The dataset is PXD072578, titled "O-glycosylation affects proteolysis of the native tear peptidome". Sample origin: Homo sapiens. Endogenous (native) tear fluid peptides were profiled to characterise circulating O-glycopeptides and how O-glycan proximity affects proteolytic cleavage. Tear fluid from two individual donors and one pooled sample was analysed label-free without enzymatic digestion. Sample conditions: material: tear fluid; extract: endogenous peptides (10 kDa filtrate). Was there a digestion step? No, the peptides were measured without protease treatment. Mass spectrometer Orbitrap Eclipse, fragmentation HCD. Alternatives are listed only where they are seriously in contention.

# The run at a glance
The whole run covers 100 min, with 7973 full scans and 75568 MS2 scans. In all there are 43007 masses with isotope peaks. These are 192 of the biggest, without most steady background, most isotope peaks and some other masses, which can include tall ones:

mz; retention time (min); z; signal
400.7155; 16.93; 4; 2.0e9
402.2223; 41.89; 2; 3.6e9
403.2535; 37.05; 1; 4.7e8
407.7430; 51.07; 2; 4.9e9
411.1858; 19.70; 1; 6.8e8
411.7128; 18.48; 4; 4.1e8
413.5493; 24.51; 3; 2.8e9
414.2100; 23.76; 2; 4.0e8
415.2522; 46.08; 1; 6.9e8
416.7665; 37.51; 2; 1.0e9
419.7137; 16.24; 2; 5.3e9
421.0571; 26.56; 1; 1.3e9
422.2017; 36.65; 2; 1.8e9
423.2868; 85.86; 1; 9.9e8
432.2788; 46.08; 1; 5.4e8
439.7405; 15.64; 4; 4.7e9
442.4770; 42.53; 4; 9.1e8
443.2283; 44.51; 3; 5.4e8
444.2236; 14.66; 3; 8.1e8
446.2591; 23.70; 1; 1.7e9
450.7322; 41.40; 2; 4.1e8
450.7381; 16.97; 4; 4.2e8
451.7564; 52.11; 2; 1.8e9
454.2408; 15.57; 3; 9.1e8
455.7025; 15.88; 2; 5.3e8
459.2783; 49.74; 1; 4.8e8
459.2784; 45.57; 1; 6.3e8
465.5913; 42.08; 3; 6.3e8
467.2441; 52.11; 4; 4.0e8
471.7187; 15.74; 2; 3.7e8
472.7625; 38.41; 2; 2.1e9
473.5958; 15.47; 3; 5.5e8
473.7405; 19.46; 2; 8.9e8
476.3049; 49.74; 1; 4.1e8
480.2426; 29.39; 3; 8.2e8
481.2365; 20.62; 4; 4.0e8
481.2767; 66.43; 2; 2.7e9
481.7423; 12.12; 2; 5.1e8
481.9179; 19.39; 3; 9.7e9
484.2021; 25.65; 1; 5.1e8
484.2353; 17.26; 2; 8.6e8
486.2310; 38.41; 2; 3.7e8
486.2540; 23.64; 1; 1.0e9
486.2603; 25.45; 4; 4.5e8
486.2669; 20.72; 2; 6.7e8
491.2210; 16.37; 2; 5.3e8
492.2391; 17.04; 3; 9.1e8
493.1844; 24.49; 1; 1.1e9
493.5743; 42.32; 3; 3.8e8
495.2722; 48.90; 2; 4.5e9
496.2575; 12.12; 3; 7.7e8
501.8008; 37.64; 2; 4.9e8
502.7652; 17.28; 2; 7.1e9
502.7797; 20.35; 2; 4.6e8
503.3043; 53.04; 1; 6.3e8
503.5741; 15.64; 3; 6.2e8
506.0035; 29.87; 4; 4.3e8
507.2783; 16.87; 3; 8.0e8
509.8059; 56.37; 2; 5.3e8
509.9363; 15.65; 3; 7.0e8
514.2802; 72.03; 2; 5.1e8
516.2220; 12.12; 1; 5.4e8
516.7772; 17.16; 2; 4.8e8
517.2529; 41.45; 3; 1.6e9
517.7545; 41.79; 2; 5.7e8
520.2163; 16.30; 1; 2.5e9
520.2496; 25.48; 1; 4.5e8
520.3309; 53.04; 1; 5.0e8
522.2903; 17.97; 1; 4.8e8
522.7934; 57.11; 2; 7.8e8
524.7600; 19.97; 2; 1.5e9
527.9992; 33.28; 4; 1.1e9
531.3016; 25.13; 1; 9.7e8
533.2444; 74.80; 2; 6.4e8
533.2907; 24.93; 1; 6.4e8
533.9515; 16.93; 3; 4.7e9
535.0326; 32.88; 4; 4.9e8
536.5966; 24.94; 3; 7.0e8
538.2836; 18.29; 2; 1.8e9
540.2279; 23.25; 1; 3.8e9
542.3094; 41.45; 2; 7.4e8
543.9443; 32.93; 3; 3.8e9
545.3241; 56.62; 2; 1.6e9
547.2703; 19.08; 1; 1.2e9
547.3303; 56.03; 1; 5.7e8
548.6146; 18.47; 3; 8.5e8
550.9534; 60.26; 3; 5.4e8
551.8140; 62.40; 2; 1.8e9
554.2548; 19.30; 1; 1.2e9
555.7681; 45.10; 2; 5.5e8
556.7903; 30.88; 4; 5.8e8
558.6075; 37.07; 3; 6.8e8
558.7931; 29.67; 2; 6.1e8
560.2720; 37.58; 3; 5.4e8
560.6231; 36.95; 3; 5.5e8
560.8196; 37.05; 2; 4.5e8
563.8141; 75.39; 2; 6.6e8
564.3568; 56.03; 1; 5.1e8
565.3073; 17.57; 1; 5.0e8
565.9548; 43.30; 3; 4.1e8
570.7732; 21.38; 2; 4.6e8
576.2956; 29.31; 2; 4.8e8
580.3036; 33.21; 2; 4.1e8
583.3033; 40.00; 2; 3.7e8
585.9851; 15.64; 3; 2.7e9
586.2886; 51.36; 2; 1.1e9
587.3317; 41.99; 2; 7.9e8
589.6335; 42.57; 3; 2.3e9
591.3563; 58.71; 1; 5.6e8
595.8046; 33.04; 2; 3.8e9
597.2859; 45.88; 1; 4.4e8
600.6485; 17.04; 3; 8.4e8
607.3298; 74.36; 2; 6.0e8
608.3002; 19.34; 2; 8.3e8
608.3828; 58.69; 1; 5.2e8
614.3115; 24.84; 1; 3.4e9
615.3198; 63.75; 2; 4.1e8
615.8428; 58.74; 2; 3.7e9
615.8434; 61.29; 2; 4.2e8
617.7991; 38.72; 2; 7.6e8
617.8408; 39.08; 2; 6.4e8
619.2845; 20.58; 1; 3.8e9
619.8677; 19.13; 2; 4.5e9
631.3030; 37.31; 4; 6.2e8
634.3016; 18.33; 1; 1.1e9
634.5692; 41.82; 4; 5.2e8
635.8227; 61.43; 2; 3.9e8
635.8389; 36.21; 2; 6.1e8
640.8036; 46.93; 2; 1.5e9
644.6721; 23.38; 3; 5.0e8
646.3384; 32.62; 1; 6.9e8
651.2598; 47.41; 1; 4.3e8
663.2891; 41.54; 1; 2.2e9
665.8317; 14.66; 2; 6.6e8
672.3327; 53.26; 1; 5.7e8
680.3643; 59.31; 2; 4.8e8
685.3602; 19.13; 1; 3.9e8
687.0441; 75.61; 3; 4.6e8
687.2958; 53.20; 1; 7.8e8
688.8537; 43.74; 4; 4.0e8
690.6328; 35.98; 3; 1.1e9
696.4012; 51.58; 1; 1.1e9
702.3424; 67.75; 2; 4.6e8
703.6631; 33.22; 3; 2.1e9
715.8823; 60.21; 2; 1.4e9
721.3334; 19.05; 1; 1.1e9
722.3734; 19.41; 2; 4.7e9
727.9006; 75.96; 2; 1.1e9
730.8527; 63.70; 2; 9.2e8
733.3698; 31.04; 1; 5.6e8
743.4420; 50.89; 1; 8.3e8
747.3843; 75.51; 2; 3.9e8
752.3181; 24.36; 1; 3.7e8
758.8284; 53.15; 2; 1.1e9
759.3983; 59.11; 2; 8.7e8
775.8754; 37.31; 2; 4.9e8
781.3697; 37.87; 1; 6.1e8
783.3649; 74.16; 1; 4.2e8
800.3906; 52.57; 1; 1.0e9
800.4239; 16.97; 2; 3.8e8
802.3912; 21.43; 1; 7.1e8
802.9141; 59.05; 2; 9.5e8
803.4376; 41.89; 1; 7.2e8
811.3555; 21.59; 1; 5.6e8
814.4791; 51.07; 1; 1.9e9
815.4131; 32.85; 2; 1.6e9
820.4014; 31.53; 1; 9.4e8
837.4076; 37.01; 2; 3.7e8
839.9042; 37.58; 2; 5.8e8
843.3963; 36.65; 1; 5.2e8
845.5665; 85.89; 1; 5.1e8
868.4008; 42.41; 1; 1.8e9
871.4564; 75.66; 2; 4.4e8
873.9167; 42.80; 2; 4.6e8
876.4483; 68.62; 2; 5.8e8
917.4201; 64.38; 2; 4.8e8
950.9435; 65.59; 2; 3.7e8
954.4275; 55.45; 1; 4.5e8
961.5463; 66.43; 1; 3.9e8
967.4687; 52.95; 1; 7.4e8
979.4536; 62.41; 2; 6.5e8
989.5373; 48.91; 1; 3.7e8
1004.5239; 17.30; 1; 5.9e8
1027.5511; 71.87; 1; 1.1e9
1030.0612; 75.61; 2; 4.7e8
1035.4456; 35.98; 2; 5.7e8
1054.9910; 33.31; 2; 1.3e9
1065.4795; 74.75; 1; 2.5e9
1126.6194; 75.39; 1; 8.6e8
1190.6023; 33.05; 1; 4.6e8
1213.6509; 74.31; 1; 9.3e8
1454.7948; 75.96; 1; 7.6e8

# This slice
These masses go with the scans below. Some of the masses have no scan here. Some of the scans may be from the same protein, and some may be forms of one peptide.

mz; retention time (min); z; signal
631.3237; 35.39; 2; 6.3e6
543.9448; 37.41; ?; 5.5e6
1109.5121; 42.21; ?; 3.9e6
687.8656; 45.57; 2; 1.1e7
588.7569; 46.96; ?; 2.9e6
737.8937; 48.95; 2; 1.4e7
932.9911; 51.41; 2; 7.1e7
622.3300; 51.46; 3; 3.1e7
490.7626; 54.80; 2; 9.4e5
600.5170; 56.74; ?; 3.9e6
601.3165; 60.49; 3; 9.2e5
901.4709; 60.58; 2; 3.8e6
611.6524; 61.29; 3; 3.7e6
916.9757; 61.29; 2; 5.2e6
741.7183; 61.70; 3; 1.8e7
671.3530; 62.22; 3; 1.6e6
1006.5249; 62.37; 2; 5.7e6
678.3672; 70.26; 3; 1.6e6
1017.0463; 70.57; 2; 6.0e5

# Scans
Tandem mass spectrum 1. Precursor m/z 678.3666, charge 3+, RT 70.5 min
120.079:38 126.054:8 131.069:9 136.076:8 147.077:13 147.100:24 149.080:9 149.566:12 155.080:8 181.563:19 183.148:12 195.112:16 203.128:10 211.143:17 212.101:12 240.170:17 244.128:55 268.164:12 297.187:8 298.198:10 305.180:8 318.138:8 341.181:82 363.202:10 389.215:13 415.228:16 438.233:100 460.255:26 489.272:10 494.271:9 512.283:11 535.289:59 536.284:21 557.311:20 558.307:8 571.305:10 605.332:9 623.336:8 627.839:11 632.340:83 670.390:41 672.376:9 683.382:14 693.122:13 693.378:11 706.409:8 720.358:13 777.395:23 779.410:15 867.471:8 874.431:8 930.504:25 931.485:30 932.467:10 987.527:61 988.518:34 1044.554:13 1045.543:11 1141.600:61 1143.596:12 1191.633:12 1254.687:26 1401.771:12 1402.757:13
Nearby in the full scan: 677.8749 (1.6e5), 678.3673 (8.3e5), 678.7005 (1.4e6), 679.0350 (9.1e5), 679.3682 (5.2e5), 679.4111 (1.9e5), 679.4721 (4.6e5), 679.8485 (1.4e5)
Peak annotations: 147.077 y(1) +Q, 244.128 y(2) +P, 341.181 y(3) +P, 438.233 y(4) +P, 535.289 y(5) +P, 632.340 y(6) +P, 779.410 y(7) +F, 211.143 b(2) +IP, 670.390 b(7), 930.504 b(9) +PY, 987.527 b(10) +G, 1141.600 b(12) +PG, 1254.687 b(13) +I, 183.148 a(2), 155.080 int(GP), 195.112 int(PP), 212.101 int(GPG), 268.164 int(PGI), 363.202 int(PPPA), 389.215 int(PPPP), 460.255 int(PPPPA), 512.283 int(PGIFP), 120.079 immonium F, 136.076 immonium Y
Proposed peptide: IPPPPPAPYGPGIFPPPPPQ
Assignment confidence: 0.99
Source protein: Submaxillary gland androgen-regulated protein 3B (SMR3B, P02814)

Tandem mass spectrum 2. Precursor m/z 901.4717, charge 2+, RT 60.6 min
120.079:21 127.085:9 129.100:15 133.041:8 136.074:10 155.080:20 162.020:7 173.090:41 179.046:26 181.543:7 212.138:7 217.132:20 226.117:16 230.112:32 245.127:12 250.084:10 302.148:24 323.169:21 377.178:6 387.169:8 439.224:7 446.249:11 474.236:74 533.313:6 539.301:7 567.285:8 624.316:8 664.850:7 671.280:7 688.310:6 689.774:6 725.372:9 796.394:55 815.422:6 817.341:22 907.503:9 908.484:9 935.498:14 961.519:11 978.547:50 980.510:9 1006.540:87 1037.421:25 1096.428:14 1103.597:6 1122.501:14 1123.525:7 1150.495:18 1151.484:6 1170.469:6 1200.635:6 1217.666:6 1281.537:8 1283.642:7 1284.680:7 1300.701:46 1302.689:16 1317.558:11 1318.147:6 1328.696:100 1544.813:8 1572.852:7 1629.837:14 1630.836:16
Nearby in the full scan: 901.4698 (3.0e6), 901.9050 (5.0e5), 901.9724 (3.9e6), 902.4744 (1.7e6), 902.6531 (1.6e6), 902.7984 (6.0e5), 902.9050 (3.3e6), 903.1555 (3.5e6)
Peak annotations: 173.090 y(2) +PG, 230.112 y(3) +G, 377.178 y(4) +F, 474.236 y(5) +P, 796.394 y(8) +PPQ, 980.510 y(10) +LA, 725.372 b(7), 935.498 b(9) +PL, 1006.540 b(10) +A, 1103.597 b(11) +P, 1200.635 b(12) +P, 1328.696 b(13) +Q, 664.850 b(13)++, 1629.837 b(16) +PFG, 815.422 b(16)++, 155.080 y(2)-H2O, 907.503 a(9), 978.547 a(10), 1300.701 a(13), 217.132 int(PF-CO), 226.117 int(PQ), 245.127 int(PF), 302.148 int(PFG), 323.169 int(PPQ), 567.285 int(PPQPF), 120.079 immonium F, 136.074 immonium Y, 1630.836 b(16) isotope
Proposed peptide: RGPYPPGPLAPPQPFGPG
Assignment confidence: 0.90
Next best: RGPPYPGPLAPPQPFGPG [0.05]
These differ by one swap of neighbours.
Source protein: Submaxillary gland androgen-regulated protein 3B (SMR3B, P02814)

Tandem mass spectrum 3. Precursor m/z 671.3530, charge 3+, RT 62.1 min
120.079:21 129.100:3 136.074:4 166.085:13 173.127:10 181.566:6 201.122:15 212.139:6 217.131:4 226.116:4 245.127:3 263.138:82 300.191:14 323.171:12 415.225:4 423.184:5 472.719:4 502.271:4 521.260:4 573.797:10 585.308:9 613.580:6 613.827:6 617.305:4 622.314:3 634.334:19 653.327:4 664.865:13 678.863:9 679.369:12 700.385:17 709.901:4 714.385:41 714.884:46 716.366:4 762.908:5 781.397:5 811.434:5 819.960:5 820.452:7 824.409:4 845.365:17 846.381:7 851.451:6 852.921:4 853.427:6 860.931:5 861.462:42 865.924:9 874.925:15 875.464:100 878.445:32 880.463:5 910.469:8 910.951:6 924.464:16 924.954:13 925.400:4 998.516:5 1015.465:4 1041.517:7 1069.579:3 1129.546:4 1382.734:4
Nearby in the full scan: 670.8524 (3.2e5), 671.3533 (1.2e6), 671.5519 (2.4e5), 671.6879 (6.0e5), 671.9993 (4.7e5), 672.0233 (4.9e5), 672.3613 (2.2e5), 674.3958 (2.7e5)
Peak annotations: 166.085 y(1) +F, 263.138 y(2) +P, 585.308 y(5) +PPQ, 573.797 b(11)++, 622.314 b(12)++ +P, 678.863 b(13)++ +L, 714.385 b(14)++ +A, 762.908 b(15)++ +P, 811.434 b(16)++ +P, 875.464 b(17)++ +Q, 245.127 y(2)-H2O, 1129.546 b(11)-NH3, 323.171 int(PPQ), 120.079 immonium F, 136.074 immonium Y, 679.369 b(13)++ isotope, 714.884 b(14)++ isotope
Proposed peptide: [-17.0265]-QRGPRGPYPPGPLAPPQPF
Assignment confidence: 0.90
Source protein: Submaxillary gland androgen-regulated protein 3B (SMR3B, P02814)

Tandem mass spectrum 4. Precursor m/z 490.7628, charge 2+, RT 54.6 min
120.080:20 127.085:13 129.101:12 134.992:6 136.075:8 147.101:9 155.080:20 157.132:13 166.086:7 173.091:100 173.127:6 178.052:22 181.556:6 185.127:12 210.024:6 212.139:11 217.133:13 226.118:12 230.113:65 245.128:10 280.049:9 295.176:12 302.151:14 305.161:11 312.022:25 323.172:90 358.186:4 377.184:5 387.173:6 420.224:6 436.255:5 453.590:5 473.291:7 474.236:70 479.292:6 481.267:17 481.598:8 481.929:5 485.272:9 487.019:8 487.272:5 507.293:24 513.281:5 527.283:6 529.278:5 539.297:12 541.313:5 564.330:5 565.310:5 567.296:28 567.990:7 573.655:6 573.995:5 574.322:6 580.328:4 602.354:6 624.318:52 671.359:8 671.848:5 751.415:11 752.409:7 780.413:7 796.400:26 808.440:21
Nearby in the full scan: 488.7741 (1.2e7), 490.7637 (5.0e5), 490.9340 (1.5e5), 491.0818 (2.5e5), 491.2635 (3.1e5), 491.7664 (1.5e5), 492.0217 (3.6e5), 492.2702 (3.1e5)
Compared with scan 2, this peptide measures about 821.42 Da lighter. The peaks in common include that scan's y(2), y(3), y(4), y(5) and y(8). Shifted by that mass: that scan's b(10) to 185.127 (b(2) here).
Peak annotations: 173.091 y(2) +PG, 230.113 y(3) +G, 377.184 y(4) +F, 474.236 y(5) +P, 796.400 y(8) +PPQ, 185.127 b(2) +LA, 507.293 b(5) +PPQ, 751.415 b(7) +PF, 808.440 b(8) +G, 155.080 y(2)-H2O, 157.132 a(2), 302.151 int(PFG), 323.172 int(PPQ), 420.224 int(PPQP), 567.296 int(PPQPF), 624.318 int(PPQPFG), 120.080 immonium F
Proposed peptide: LAPPQPFGPG
Assignment confidence: 0.95
Source protein: Submaxillary gland androgen-regulated protein 3B (SMR3B, P02814)

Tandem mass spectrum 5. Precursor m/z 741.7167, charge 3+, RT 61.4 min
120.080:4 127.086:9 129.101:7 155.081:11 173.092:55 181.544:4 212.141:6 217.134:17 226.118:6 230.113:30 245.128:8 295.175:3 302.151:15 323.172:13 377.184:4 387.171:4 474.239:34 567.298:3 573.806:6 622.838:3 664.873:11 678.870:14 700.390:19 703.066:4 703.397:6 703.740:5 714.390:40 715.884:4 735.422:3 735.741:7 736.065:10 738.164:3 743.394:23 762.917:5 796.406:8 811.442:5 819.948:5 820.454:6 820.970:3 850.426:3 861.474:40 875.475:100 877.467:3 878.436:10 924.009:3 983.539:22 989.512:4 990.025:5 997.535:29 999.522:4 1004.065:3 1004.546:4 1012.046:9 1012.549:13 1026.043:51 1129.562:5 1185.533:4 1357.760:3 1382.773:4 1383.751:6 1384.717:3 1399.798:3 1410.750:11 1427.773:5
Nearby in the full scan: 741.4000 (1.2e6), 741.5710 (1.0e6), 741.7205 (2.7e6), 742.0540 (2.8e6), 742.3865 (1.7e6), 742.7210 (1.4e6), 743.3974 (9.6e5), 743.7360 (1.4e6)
Relative to scan 3, the neutral mass is about 211.09 Da heavier. Shared peaks include scan 3's b(11)++, b(13)++, b(14)++, b(15)++, b(16)++ and b(17)++. Moved by the same mass: scan 3's y(1) to 377.184 (y(4) here), y(2) to 474.239 (y(5) here), y(5) to 796.406 (y(8) here).
Peak annotations: 173.092 y(2) +PG, 230.113 y(3) +G, 377.184 y(4) +F, 474.239 y(5) +P, 796.406 y(8) +PPQ, 573.806 b(11)++, 678.870 b(13)++ +PL, 1427.773 b(14) +A, 714.390 b(14)++, 762.917 b(15)++ +P, 811.442 b(16)++ +P, 875.475 b(17)++ +Q, 924.009 b(18)++ +P, 997.535 b(19)++ +F, 1026.043 b(20)++ +G, 850.426 y(9)-NH3, 878.436 b(8)-NH3, 1129.562 b(11)-NH3, 1410.750 b(14)-NH3, 302.151 int(PFG), 323.172 int(PPQ), 567.298 int(PPQPF), 120.080 immonium F
Proposed peptide: [-17.0265]-QRGPRGPYPPGPLAPPQPFGPG
Assignment confidence: 0.90
Source protein: Submaxillary gland androgen-regulated protein 3B (SMR3B, P02814)

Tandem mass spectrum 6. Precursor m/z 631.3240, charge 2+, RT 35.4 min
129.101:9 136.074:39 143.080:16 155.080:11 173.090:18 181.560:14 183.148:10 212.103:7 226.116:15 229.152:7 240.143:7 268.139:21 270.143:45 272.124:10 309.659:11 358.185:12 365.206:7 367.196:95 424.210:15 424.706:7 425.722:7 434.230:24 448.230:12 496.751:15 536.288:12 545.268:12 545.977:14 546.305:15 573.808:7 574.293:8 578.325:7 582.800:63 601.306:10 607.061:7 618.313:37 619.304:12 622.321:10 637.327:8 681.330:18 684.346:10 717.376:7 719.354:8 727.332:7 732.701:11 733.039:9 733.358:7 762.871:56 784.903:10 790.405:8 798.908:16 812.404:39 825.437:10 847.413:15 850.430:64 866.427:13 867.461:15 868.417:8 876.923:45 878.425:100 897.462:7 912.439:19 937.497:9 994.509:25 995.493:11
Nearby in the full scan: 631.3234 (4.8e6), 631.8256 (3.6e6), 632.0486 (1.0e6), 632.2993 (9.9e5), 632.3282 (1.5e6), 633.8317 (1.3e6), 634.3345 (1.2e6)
Peak annotations: 173.090 y(2) +GP, 270.143 y(3) +P, 367.196 y(4) +P, 684.346 y(7) +GPY, 937.497 y(9) +PR, 994.509 y(10) +G, 268.139 b(2) +[-17.0265]-QR, 578.325 b(5) +GPR, 448.230 b(8)++ +GPY, 496.751 b(9)++ +P, 155.080 y(2)-H2O, 618.313 b(6)-NH3, 309.659 b(6)-NH3++, 358.185 b(7)-NH3++, 878.425 b(8)-NH3, 536.288 b(10)-H2O++, 240.143 a(2), 622.321 p-H2O++, 136.074 immonium Y
Proposed peptide: [-17.0265]-QRGPRGPYPPGP
Assignment confidence: 0.99
Source protein: Submaxillary gland androgen-regulated protein 3B (SMR3B, P02814) (or a close relative)

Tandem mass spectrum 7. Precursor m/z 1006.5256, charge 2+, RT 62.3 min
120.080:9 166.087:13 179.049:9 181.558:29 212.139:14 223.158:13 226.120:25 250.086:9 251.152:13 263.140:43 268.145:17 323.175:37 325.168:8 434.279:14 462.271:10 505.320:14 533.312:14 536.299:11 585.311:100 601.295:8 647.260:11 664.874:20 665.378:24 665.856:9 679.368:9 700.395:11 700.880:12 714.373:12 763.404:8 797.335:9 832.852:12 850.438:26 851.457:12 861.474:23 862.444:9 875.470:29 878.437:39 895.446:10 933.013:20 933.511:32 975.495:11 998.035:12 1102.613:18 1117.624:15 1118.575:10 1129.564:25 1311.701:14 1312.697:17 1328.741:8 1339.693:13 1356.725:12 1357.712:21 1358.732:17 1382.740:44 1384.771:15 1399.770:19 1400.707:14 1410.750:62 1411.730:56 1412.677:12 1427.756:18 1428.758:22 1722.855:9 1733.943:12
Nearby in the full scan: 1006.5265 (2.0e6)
The same neutral mass as scan 3, at another charge and at about the same time. The peaks in common include that scan's b(14)++, b(17)++, y(1), y(2) and y(5).
Peak annotations: 166.087 y(1) +F, 263.140 y(2) +P, 585.311 y(5) +PPQ, 1117.624 y(11), 268.145 b(2) +[-17.0265]-QR, 325.168 b(3) +G, 895.446 b(8), 1356.725 b(13), 1427.756 b(14) +A, 714.373 b(14)++, 875.470 b(17)++ +PPQ, 878.437 b(8)-NH3, 975.495 b(9)-NH3, 1129.564 b(11)-NH3, 1339.693 b(13)-NH3, 1410.750 b(14)-NH3, 1399.770 a(14), 998.035 p-NH3++, 323.175 int(PPQ), 462.271 int(PPGPL), 533.312 int(PPGPLA), 120.080 immonium F, 1428.758 b(14) isotope
Proposed peptide: [-17.0265]-QRGPRGPYPPGPLAPPQPF
Assignment confidence: 0.90
Source protein: Submaxillary gland androgen-regulated protein 3B (SMR3B, P02814)

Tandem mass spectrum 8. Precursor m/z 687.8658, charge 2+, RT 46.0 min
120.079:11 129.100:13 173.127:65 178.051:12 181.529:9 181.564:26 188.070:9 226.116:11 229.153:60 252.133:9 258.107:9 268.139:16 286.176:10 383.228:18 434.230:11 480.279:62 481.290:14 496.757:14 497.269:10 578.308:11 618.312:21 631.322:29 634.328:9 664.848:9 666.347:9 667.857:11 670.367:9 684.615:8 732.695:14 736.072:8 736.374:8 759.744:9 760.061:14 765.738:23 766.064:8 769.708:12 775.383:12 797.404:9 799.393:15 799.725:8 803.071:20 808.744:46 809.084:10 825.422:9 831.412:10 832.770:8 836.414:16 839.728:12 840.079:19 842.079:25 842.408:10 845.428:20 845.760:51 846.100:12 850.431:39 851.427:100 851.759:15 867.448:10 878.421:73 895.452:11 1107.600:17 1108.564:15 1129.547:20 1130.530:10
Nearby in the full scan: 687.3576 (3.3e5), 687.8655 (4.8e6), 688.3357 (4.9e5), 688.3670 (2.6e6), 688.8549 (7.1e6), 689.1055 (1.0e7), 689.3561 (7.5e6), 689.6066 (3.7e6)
Relative to scan 6, this peptide measures about 113.08 Da heavier. Shared peaks include scan 6's b(2) and b(9)++. Shifted by that mass: that scan's y(2) to 286.176 (y(3) here), y(3) to 383.228 (y(4) here), y(4) to 480.279 (y(5) here), y(10) to 1107.600 (y(11) here).
Peak annotations: 229.153 y(2) +PL, 286.176 y(3) +G, 383.228 y(4) +P, 480.279 y(5) +P, 797.404 y(8) +GPY, 1107.600 y(11) +GPR, 268.139 b(2) +[-17.0265]-QR, 578.308 b(5) +GPR, 895.452 b(8) +GPY, 496.757 b(9)++ +P, 618.312 b(6)-NH3, 878.421 b(8)-NH3, 1129.547 b(11)-NH3, 252.133 int(PPG)
Proposed peptide: [-17.0265]-QRGPRGPYPPGPL
Assignment confidence: 0.99
Source protein: Submaxillary gland androgen-regulated protein 3B (SMR3B, P02814) (or a close relative)

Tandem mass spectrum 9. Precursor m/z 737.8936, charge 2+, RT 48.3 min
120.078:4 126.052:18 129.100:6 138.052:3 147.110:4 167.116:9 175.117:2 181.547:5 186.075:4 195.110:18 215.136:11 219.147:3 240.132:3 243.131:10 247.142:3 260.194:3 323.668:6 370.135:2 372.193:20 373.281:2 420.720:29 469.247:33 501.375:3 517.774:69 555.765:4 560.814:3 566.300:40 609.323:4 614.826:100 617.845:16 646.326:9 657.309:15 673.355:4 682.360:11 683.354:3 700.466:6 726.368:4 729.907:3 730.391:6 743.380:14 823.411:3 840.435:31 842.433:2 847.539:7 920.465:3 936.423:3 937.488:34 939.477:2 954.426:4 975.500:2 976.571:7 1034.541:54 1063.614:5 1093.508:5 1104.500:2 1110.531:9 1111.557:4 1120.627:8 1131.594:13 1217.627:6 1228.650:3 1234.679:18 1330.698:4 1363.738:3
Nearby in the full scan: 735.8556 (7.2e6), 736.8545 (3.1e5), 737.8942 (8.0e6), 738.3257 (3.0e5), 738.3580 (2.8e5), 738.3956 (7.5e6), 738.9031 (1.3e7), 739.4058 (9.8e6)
Peak annotations: 175.117 y(1) +R, 646.326 y(6), 743.380 y(7) +P, 372.193 y(7)++, 840.435 y(8) +P, 420.720 y(8)++, 937.488 y(9) +P, 469.247 y(9)++, 1034.541 y(10) +P, 517.774 y(10)++, 1131.594 y(11) +P, 566.300 y(11)++, 1228.650 y(12) +P, 614.826 y(12)++, 247.142 b(2) +FV, 823.411 y(8)-NH3, 920.465 y(9)-NH3, 219.147 a(2), 120.078 immonium F
Proposed peptide: FVPPPPPPPYGPGR
Assignment confidence: 0.99
Source protein: Submaxillary gland androgen-regulated protein 3B (SMR3B, P02814)

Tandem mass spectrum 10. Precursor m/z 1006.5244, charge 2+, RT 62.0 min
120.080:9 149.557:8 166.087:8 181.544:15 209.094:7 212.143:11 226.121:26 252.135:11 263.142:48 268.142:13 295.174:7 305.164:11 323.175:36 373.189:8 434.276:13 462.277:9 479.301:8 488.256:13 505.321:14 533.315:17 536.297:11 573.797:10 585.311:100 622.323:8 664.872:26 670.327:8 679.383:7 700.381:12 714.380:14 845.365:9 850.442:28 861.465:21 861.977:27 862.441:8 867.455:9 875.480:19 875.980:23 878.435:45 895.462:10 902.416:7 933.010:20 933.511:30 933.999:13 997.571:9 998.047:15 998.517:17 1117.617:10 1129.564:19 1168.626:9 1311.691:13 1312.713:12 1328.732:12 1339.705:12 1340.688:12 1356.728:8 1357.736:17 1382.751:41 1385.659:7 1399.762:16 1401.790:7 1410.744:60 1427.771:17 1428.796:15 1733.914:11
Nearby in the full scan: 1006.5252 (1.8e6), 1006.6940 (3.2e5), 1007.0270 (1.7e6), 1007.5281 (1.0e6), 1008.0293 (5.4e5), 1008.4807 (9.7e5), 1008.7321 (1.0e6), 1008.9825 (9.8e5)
Same precursor as scan 7 and at about the same time. Shared peaks include scan 7's b(13), b(14), b(14)++, b(17)++, y(1), y(2), y(5) and y(11).
Peak annotations: 166.087 y(1) +F, 263.142 y(2) +P, 488.256 y(4) +PQ, 585.311 y(5) +P, 1117.617 y(11), 268.142 b(2) +[-17.0265]-QR, 895.462 b(8), 573.797 b(11)++ +PPG, 622.323 b(12)++ +P, 1356.728 b(13) +L, 1427.771 b(14) +A, 714.380 b(14)++, 875.480 b(17)++ +PPQ, 373.189 y(3)-H2O, 878.435 b(8)-NH3, 1129.564 b(11)-NH3, 1339.705 b(13)-NH3, 1410.744 b(14)-NH3, 1328.732 a(13), 252.135 int(PPG), 323.175 int(PPQ), 462.277 int(PPGPL), 533.315 int(PPGPLA), 120.080 immonium F, 875.980 b(17)++ isotope
Proposed peptide: [-17.0265]-QRGPRGPYPPGPLAPPQPF
Assignment confidence: 0.99
Source protein: Submaxillary gland androgen-regulated protein 3B (SMR3B, P02814)

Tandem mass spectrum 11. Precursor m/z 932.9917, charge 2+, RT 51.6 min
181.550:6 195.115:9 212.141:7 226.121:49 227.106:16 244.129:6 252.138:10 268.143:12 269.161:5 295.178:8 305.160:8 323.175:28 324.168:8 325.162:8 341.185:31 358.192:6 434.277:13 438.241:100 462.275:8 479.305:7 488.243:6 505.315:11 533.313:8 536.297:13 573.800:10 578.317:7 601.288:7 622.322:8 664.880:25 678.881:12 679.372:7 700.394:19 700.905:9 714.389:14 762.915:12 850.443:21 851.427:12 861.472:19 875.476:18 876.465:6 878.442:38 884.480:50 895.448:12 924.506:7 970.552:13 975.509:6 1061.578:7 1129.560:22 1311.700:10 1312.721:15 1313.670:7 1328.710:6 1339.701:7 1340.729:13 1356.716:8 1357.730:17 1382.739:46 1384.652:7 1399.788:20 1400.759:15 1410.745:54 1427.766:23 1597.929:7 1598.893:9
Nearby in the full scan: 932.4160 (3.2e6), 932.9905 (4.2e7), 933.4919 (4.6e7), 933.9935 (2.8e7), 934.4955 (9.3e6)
Compared with scan 10, this peptide measures about 147.07 Da lighter. Recurring here: scan 10's b(2), b(8), b(11)++, b(12)++, b(13), b(14), b(14)++ and b(17)++. Shifted by that mass: that scan's y(4) to 341.185 (y(3) here), y(5) to 438.241 (y(4) here), y(11) to 970.552 (y(10) here).
Peak annotations: 244.129 y(2) +QP, 341.185 y(3) +P, 438.241 y(4) +P, 970.552 y(10), 268.143 b(2) +[-17.0265]-QR, 325.162 b(3) +G, 578.317 b(5) +PR, 895.448 b(8) +GPY, 573.800 b(11)++ +PPG, 622.322 b(12)++ +P, 1356.716 b(13) +L, 678.881 b(13)++, 1427.766 b(14) +A, 714.389 b(14)++, 762.915 b(15)++ +P, 875.476 b(17)++ +PQ, 226.121 y(2)-H2O, 227.106 y(2)-NH3, 323.175 y(3)-H2O, 878.442 b(8)-NH3, 488.243 b(9)-NH3++, 1129.560 b(11)-NH3, 1339.701 b(13)-NH3, 1410.745 b(14)-NH3, 924.506 p-NH3++, 195.115 int(PP), 252.138 int(PPG), 462.275 int(PPGPL), 533.313 int(PPGPLA)
Proposed peptide: [-17.0265]-QRGPRGPYPPGPLAPPQP
Assignment confidence: 0.99
Source protein: Submaxillary gland androgen-regulated protein 3B (SMR3B, P02814)

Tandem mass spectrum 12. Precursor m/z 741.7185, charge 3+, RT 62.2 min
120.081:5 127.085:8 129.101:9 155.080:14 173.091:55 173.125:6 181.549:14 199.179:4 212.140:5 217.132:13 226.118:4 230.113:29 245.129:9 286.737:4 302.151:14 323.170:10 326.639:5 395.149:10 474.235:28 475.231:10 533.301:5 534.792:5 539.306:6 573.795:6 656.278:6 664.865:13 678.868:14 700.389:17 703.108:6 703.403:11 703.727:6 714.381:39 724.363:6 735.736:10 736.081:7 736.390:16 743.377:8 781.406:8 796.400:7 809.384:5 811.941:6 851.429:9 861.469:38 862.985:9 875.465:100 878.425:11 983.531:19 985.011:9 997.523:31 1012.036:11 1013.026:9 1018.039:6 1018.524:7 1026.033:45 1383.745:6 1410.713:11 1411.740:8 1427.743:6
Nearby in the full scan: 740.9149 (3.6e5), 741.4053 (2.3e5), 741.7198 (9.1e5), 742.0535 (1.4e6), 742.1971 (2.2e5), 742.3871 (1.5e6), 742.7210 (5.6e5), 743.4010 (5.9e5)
Same precursor as scan 5. Shared peaks include that scan's b(14)++, b(17)++, b(19)++, b(20)++, y(2), y(3), y(5) and y(8).
Peak annotations: 173.091 y(2) +PG, 230.113 y(3) +G, 474.235 y(5) +PF, 796.400 y(8) +PPQ, 573.795 b(11)++, 678.868 b(13)++ +PL, 1427.743 b(14) +A, 714.381 b(14)++, 875.465 b(17)++ +PPQ, 997.523 b(19)++ +PF, 1026.033 b(20)++ +G, 155.080 y(2)-H2O, 878.425 b(8)-NH3, 1410.713 b(14)-NH3, 217.132 int(PF-CO), 226.118 int(PQ), 245.129 int(PF), 302.151 int(PFG), 323.170 int(PPQ), 120.081 immonium F
Proposed peptide: [-17.0265]-QRGPRGPYPPGPLAPPQPFGPG
Assignment confidence: 0.90
Source protein: Submaxillary gland androgen-regulated protein 3B (SMR3B, P02814)

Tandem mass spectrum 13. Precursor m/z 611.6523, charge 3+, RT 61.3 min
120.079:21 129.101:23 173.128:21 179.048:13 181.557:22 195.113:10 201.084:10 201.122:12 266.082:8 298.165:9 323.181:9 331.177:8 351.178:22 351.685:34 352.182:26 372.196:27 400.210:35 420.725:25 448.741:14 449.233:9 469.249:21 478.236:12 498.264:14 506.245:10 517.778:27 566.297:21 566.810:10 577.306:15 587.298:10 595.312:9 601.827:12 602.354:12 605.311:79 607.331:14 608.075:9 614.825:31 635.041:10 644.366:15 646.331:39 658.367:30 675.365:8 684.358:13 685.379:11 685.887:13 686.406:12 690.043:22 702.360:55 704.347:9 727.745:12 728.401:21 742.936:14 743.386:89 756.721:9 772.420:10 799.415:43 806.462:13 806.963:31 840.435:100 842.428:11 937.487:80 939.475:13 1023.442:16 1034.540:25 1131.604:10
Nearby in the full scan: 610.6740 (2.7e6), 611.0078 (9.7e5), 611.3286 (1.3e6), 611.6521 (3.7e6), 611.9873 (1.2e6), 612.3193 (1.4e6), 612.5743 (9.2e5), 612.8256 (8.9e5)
Relative to scan 9, this peptide measures about 358.16 Da heavier. Recurring here: that scan's y(8)++, y(9), y(9)++, y(10), y(10)++, y(11), y(11)++ and y(12)++. Moved by the same mass: that scan's b(2) to 605.311 (b(6) here).
Peak annotations: 646.331 y(6), 743.386 y(7) +P, 372.196 y(7)++, 840.435 y(8) +P, 420.725 y(8)++, 937.487 y(9) +P, 469.249 y(9)++, 1034.540 y(10) +P, 517.778 y(10)++, 1131.604 y(11) +P, 566.297 y(11)++, 614.825 y(12)++ +P, 506.245 b(5), 605.311 b(6) +V, 702.360 b(7) +P, 799.415 b(8) +P, 587.298 b(6)-H2O, 684.358 b(7)-H2O, 195.113 int(PP), 120.079 immonium F
Proposed peptide: FGPGFVPPPPPPPYGPGR
Assignment confidence: 0.90
Source protein: Submaxillary gland androgen-regulated protein 3B (SMR3B, P02814)

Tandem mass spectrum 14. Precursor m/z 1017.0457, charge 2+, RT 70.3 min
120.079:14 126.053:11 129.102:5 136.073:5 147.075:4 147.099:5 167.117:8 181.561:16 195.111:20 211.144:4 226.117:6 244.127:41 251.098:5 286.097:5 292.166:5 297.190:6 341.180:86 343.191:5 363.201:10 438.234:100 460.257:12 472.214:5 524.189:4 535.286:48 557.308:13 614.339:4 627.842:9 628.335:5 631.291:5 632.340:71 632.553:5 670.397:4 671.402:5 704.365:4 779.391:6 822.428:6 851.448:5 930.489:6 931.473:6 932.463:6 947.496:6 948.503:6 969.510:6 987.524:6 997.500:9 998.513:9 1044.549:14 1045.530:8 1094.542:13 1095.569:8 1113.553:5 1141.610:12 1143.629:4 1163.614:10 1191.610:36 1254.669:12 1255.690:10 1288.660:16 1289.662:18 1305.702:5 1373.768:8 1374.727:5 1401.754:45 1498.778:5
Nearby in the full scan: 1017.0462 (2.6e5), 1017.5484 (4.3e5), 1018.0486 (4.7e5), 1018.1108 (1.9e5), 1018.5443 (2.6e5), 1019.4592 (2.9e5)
Same neutral mass as scan 1, in a different charge state and at about the same time. Shared peaks include scan 1's b(12), b(13), y(1), y(2), y(3), y(4), y(5) and y(6).
Peak annotations: 147.075 y(1) +Q, 244.127 y(2) +P, 341.180 y(3) +P, 438.234 y(4) +P, 535.286 y(5) +P, 632.340 y(6) +P, 211.144 b(2) +IP, 670.397 b(7), 987.524 b(10) +PYG, 1141.610 b(12) +PG, 1254.669 b(13) +I, 1401.754 b(14) +F, 226.117 y(2)-H2O, 969.510 b(10)-H2O, 167.117 int(PP-CO), 195.111 int(PP), 292.166 int(PPP), 363.201 int(PPPA), 460.257 int(PPPPA), 557.308 int(PPPPPA), 120.079 immonium F, 136.073 immonium Y
Proposed peptide: IPPPPPAPYGPGIFPPPPPQ
Assignment confidence: 0.98
Source protein: Submaxillary gland androgen-regulated protein 3B (SMR3B, P02814)

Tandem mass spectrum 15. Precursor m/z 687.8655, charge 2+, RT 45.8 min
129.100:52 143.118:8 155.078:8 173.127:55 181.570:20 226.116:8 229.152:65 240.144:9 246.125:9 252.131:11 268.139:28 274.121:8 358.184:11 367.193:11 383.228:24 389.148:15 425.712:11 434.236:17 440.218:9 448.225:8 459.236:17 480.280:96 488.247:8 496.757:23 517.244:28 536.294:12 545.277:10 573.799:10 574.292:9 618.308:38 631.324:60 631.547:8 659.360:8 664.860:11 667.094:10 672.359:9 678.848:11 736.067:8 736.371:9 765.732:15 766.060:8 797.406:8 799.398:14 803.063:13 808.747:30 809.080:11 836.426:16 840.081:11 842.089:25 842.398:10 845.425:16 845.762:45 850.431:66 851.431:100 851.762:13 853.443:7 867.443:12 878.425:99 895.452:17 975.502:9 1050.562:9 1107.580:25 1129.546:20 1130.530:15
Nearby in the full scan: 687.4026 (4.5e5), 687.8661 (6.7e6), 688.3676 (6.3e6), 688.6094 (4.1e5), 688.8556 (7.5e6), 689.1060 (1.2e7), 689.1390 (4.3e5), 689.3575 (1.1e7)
Same precursor as scan 8 and at about the same time. The peaks in common include scan 8's b(2), b(8), b(9)++, y(2), y(4), y(5), y(8) and y(11).
Peak annotations: 229.152 y(2) +PL, 383.228 y(4) +PG, 480.280 y(5) +P, 797.406 y(8) +GPY, 1050.562 y(10) +PR, 1107.580 y(11) +G, 268.139 b(2) +[-17.0265]-QR, 895.452 b(8), 448.225 b(8)++, 496.757 b(9)++ +P, 545.277 b(10)++ +P, 573.799 b(11)++ +G, 618.308 b(6)-NH3, 358.184 b(7)-NH3++, 878.425 b(8)-NH3, 488.247 b(9)-NH3++, 1129.546 b(11)-NH3, 240.144 a(2), 678.848 p-H2O++, 252.131 int(PPG)
Proposed peptide: [-17.0265]-QRGPRGPYPPGPL
Assignment confidence: 0.99
Source protein: Submaxillary gland androgen-regulated protein 3B (SMR3B, P02814) (or a close relative)

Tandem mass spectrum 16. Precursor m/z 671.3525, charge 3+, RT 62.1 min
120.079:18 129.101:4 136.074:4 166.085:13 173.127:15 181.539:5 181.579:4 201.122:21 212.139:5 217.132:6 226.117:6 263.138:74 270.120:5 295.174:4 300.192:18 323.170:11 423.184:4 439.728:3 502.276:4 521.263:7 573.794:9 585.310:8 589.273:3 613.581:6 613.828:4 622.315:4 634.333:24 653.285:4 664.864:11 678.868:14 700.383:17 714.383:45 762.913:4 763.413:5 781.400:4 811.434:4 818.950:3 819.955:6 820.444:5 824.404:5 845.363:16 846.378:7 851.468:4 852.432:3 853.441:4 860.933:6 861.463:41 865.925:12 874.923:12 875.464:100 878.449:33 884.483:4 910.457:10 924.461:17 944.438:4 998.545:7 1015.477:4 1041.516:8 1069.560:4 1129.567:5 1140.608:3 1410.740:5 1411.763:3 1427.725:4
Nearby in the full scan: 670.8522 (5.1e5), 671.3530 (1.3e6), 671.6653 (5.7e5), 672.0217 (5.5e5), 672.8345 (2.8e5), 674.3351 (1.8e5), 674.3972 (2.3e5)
The same neutral mass as scan 7, in a different charge state and at about the same time. Shared peaks include that scan's b(14)++, b(17)++, y(1), y(2) and y(5).
Peak annotations: 166.085 y(1) +F, 263.138 y(2) +P, 585.310 y(5) +PPQ, 573.794 b(11)++, 622.315 b(12)++ +P, 678.868 b(13)++ +L, 714.383 b(14)++ +A, 762.913 b(15)++ +P, 811.434 b(16)++ +P, 875.464 b(17)++ +Q, 1129.567 b(11)-NH3, 1410.740 b(14)-NH3, 226.117 int(PQ), 323.170 int(PPQ), 120.079 immonium F, 136.074 immonium Y, 763.413 b(15)++ isotope
Proposed peptide: [-17.0265]-QRGPRGPYPPGPLAPPQPF
Assignment confidence: 0.90
Source protein: Submaxillary gland androgen-regulated protein 3B (SMR3B, P02814)

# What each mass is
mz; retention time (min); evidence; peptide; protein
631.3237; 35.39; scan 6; [-17.0265]-QRGPRGPYPPGP; SMR3B (or a close relative)
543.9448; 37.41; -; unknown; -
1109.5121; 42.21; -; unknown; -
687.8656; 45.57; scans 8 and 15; [-17.0265]-QRGPRGPYPPGPL; SMR3B (or a close relative)
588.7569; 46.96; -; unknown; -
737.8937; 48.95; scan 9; FVPPPPPPPYGPGR; SMR3B
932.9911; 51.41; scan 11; [-17.0265]-QRGPRGPYPPGPLAPPQP; SMR3B
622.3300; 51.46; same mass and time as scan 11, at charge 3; [-17.0265]-QRGPRGPYPPGPLAPPQP; SMR3B
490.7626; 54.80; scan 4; LAPPQPFGPG; SMR3B
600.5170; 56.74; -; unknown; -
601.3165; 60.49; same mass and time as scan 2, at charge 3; RGPYPPGPLAPPQPFGPG; SMR3B
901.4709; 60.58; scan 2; RGPYPPGPLAPPQPFGPG; SMR3B
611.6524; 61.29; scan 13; FGPGFVPPPPPPPYGPGR; SMR3B
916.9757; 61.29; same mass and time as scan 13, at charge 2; FGPGFVPPPPPPPYGPGR; SMR3B
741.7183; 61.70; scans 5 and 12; [-17.0265]-QRGPRGPYPPGPLAPPQPFGPG; SMR3B
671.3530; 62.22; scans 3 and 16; [-17.0265]-QRGPRGPYPPGPLAPPQPF; SMR3B
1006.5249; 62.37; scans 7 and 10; [-17.0265]-QRGPRGPYPPGPLAPPQPF; SMR3B
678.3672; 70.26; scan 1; IPPPPPAPYGPGIFPPPPPQ; SMR3B
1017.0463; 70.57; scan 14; IPPPPPAPYGPGIFPPPPPQ; SMR3B

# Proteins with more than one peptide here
- Scans 1, 2, 3, 4, 5, 6, 7, 8, 9, 10, 11, 12, 13, 14, 15 and 16: 10 peptides of Submaxillary gland androgen-regulated protein 3B (SMR3B, P02814). These scans cover residues 23-78 of its 79 residues. 2 of the peptides could also come from a close relative.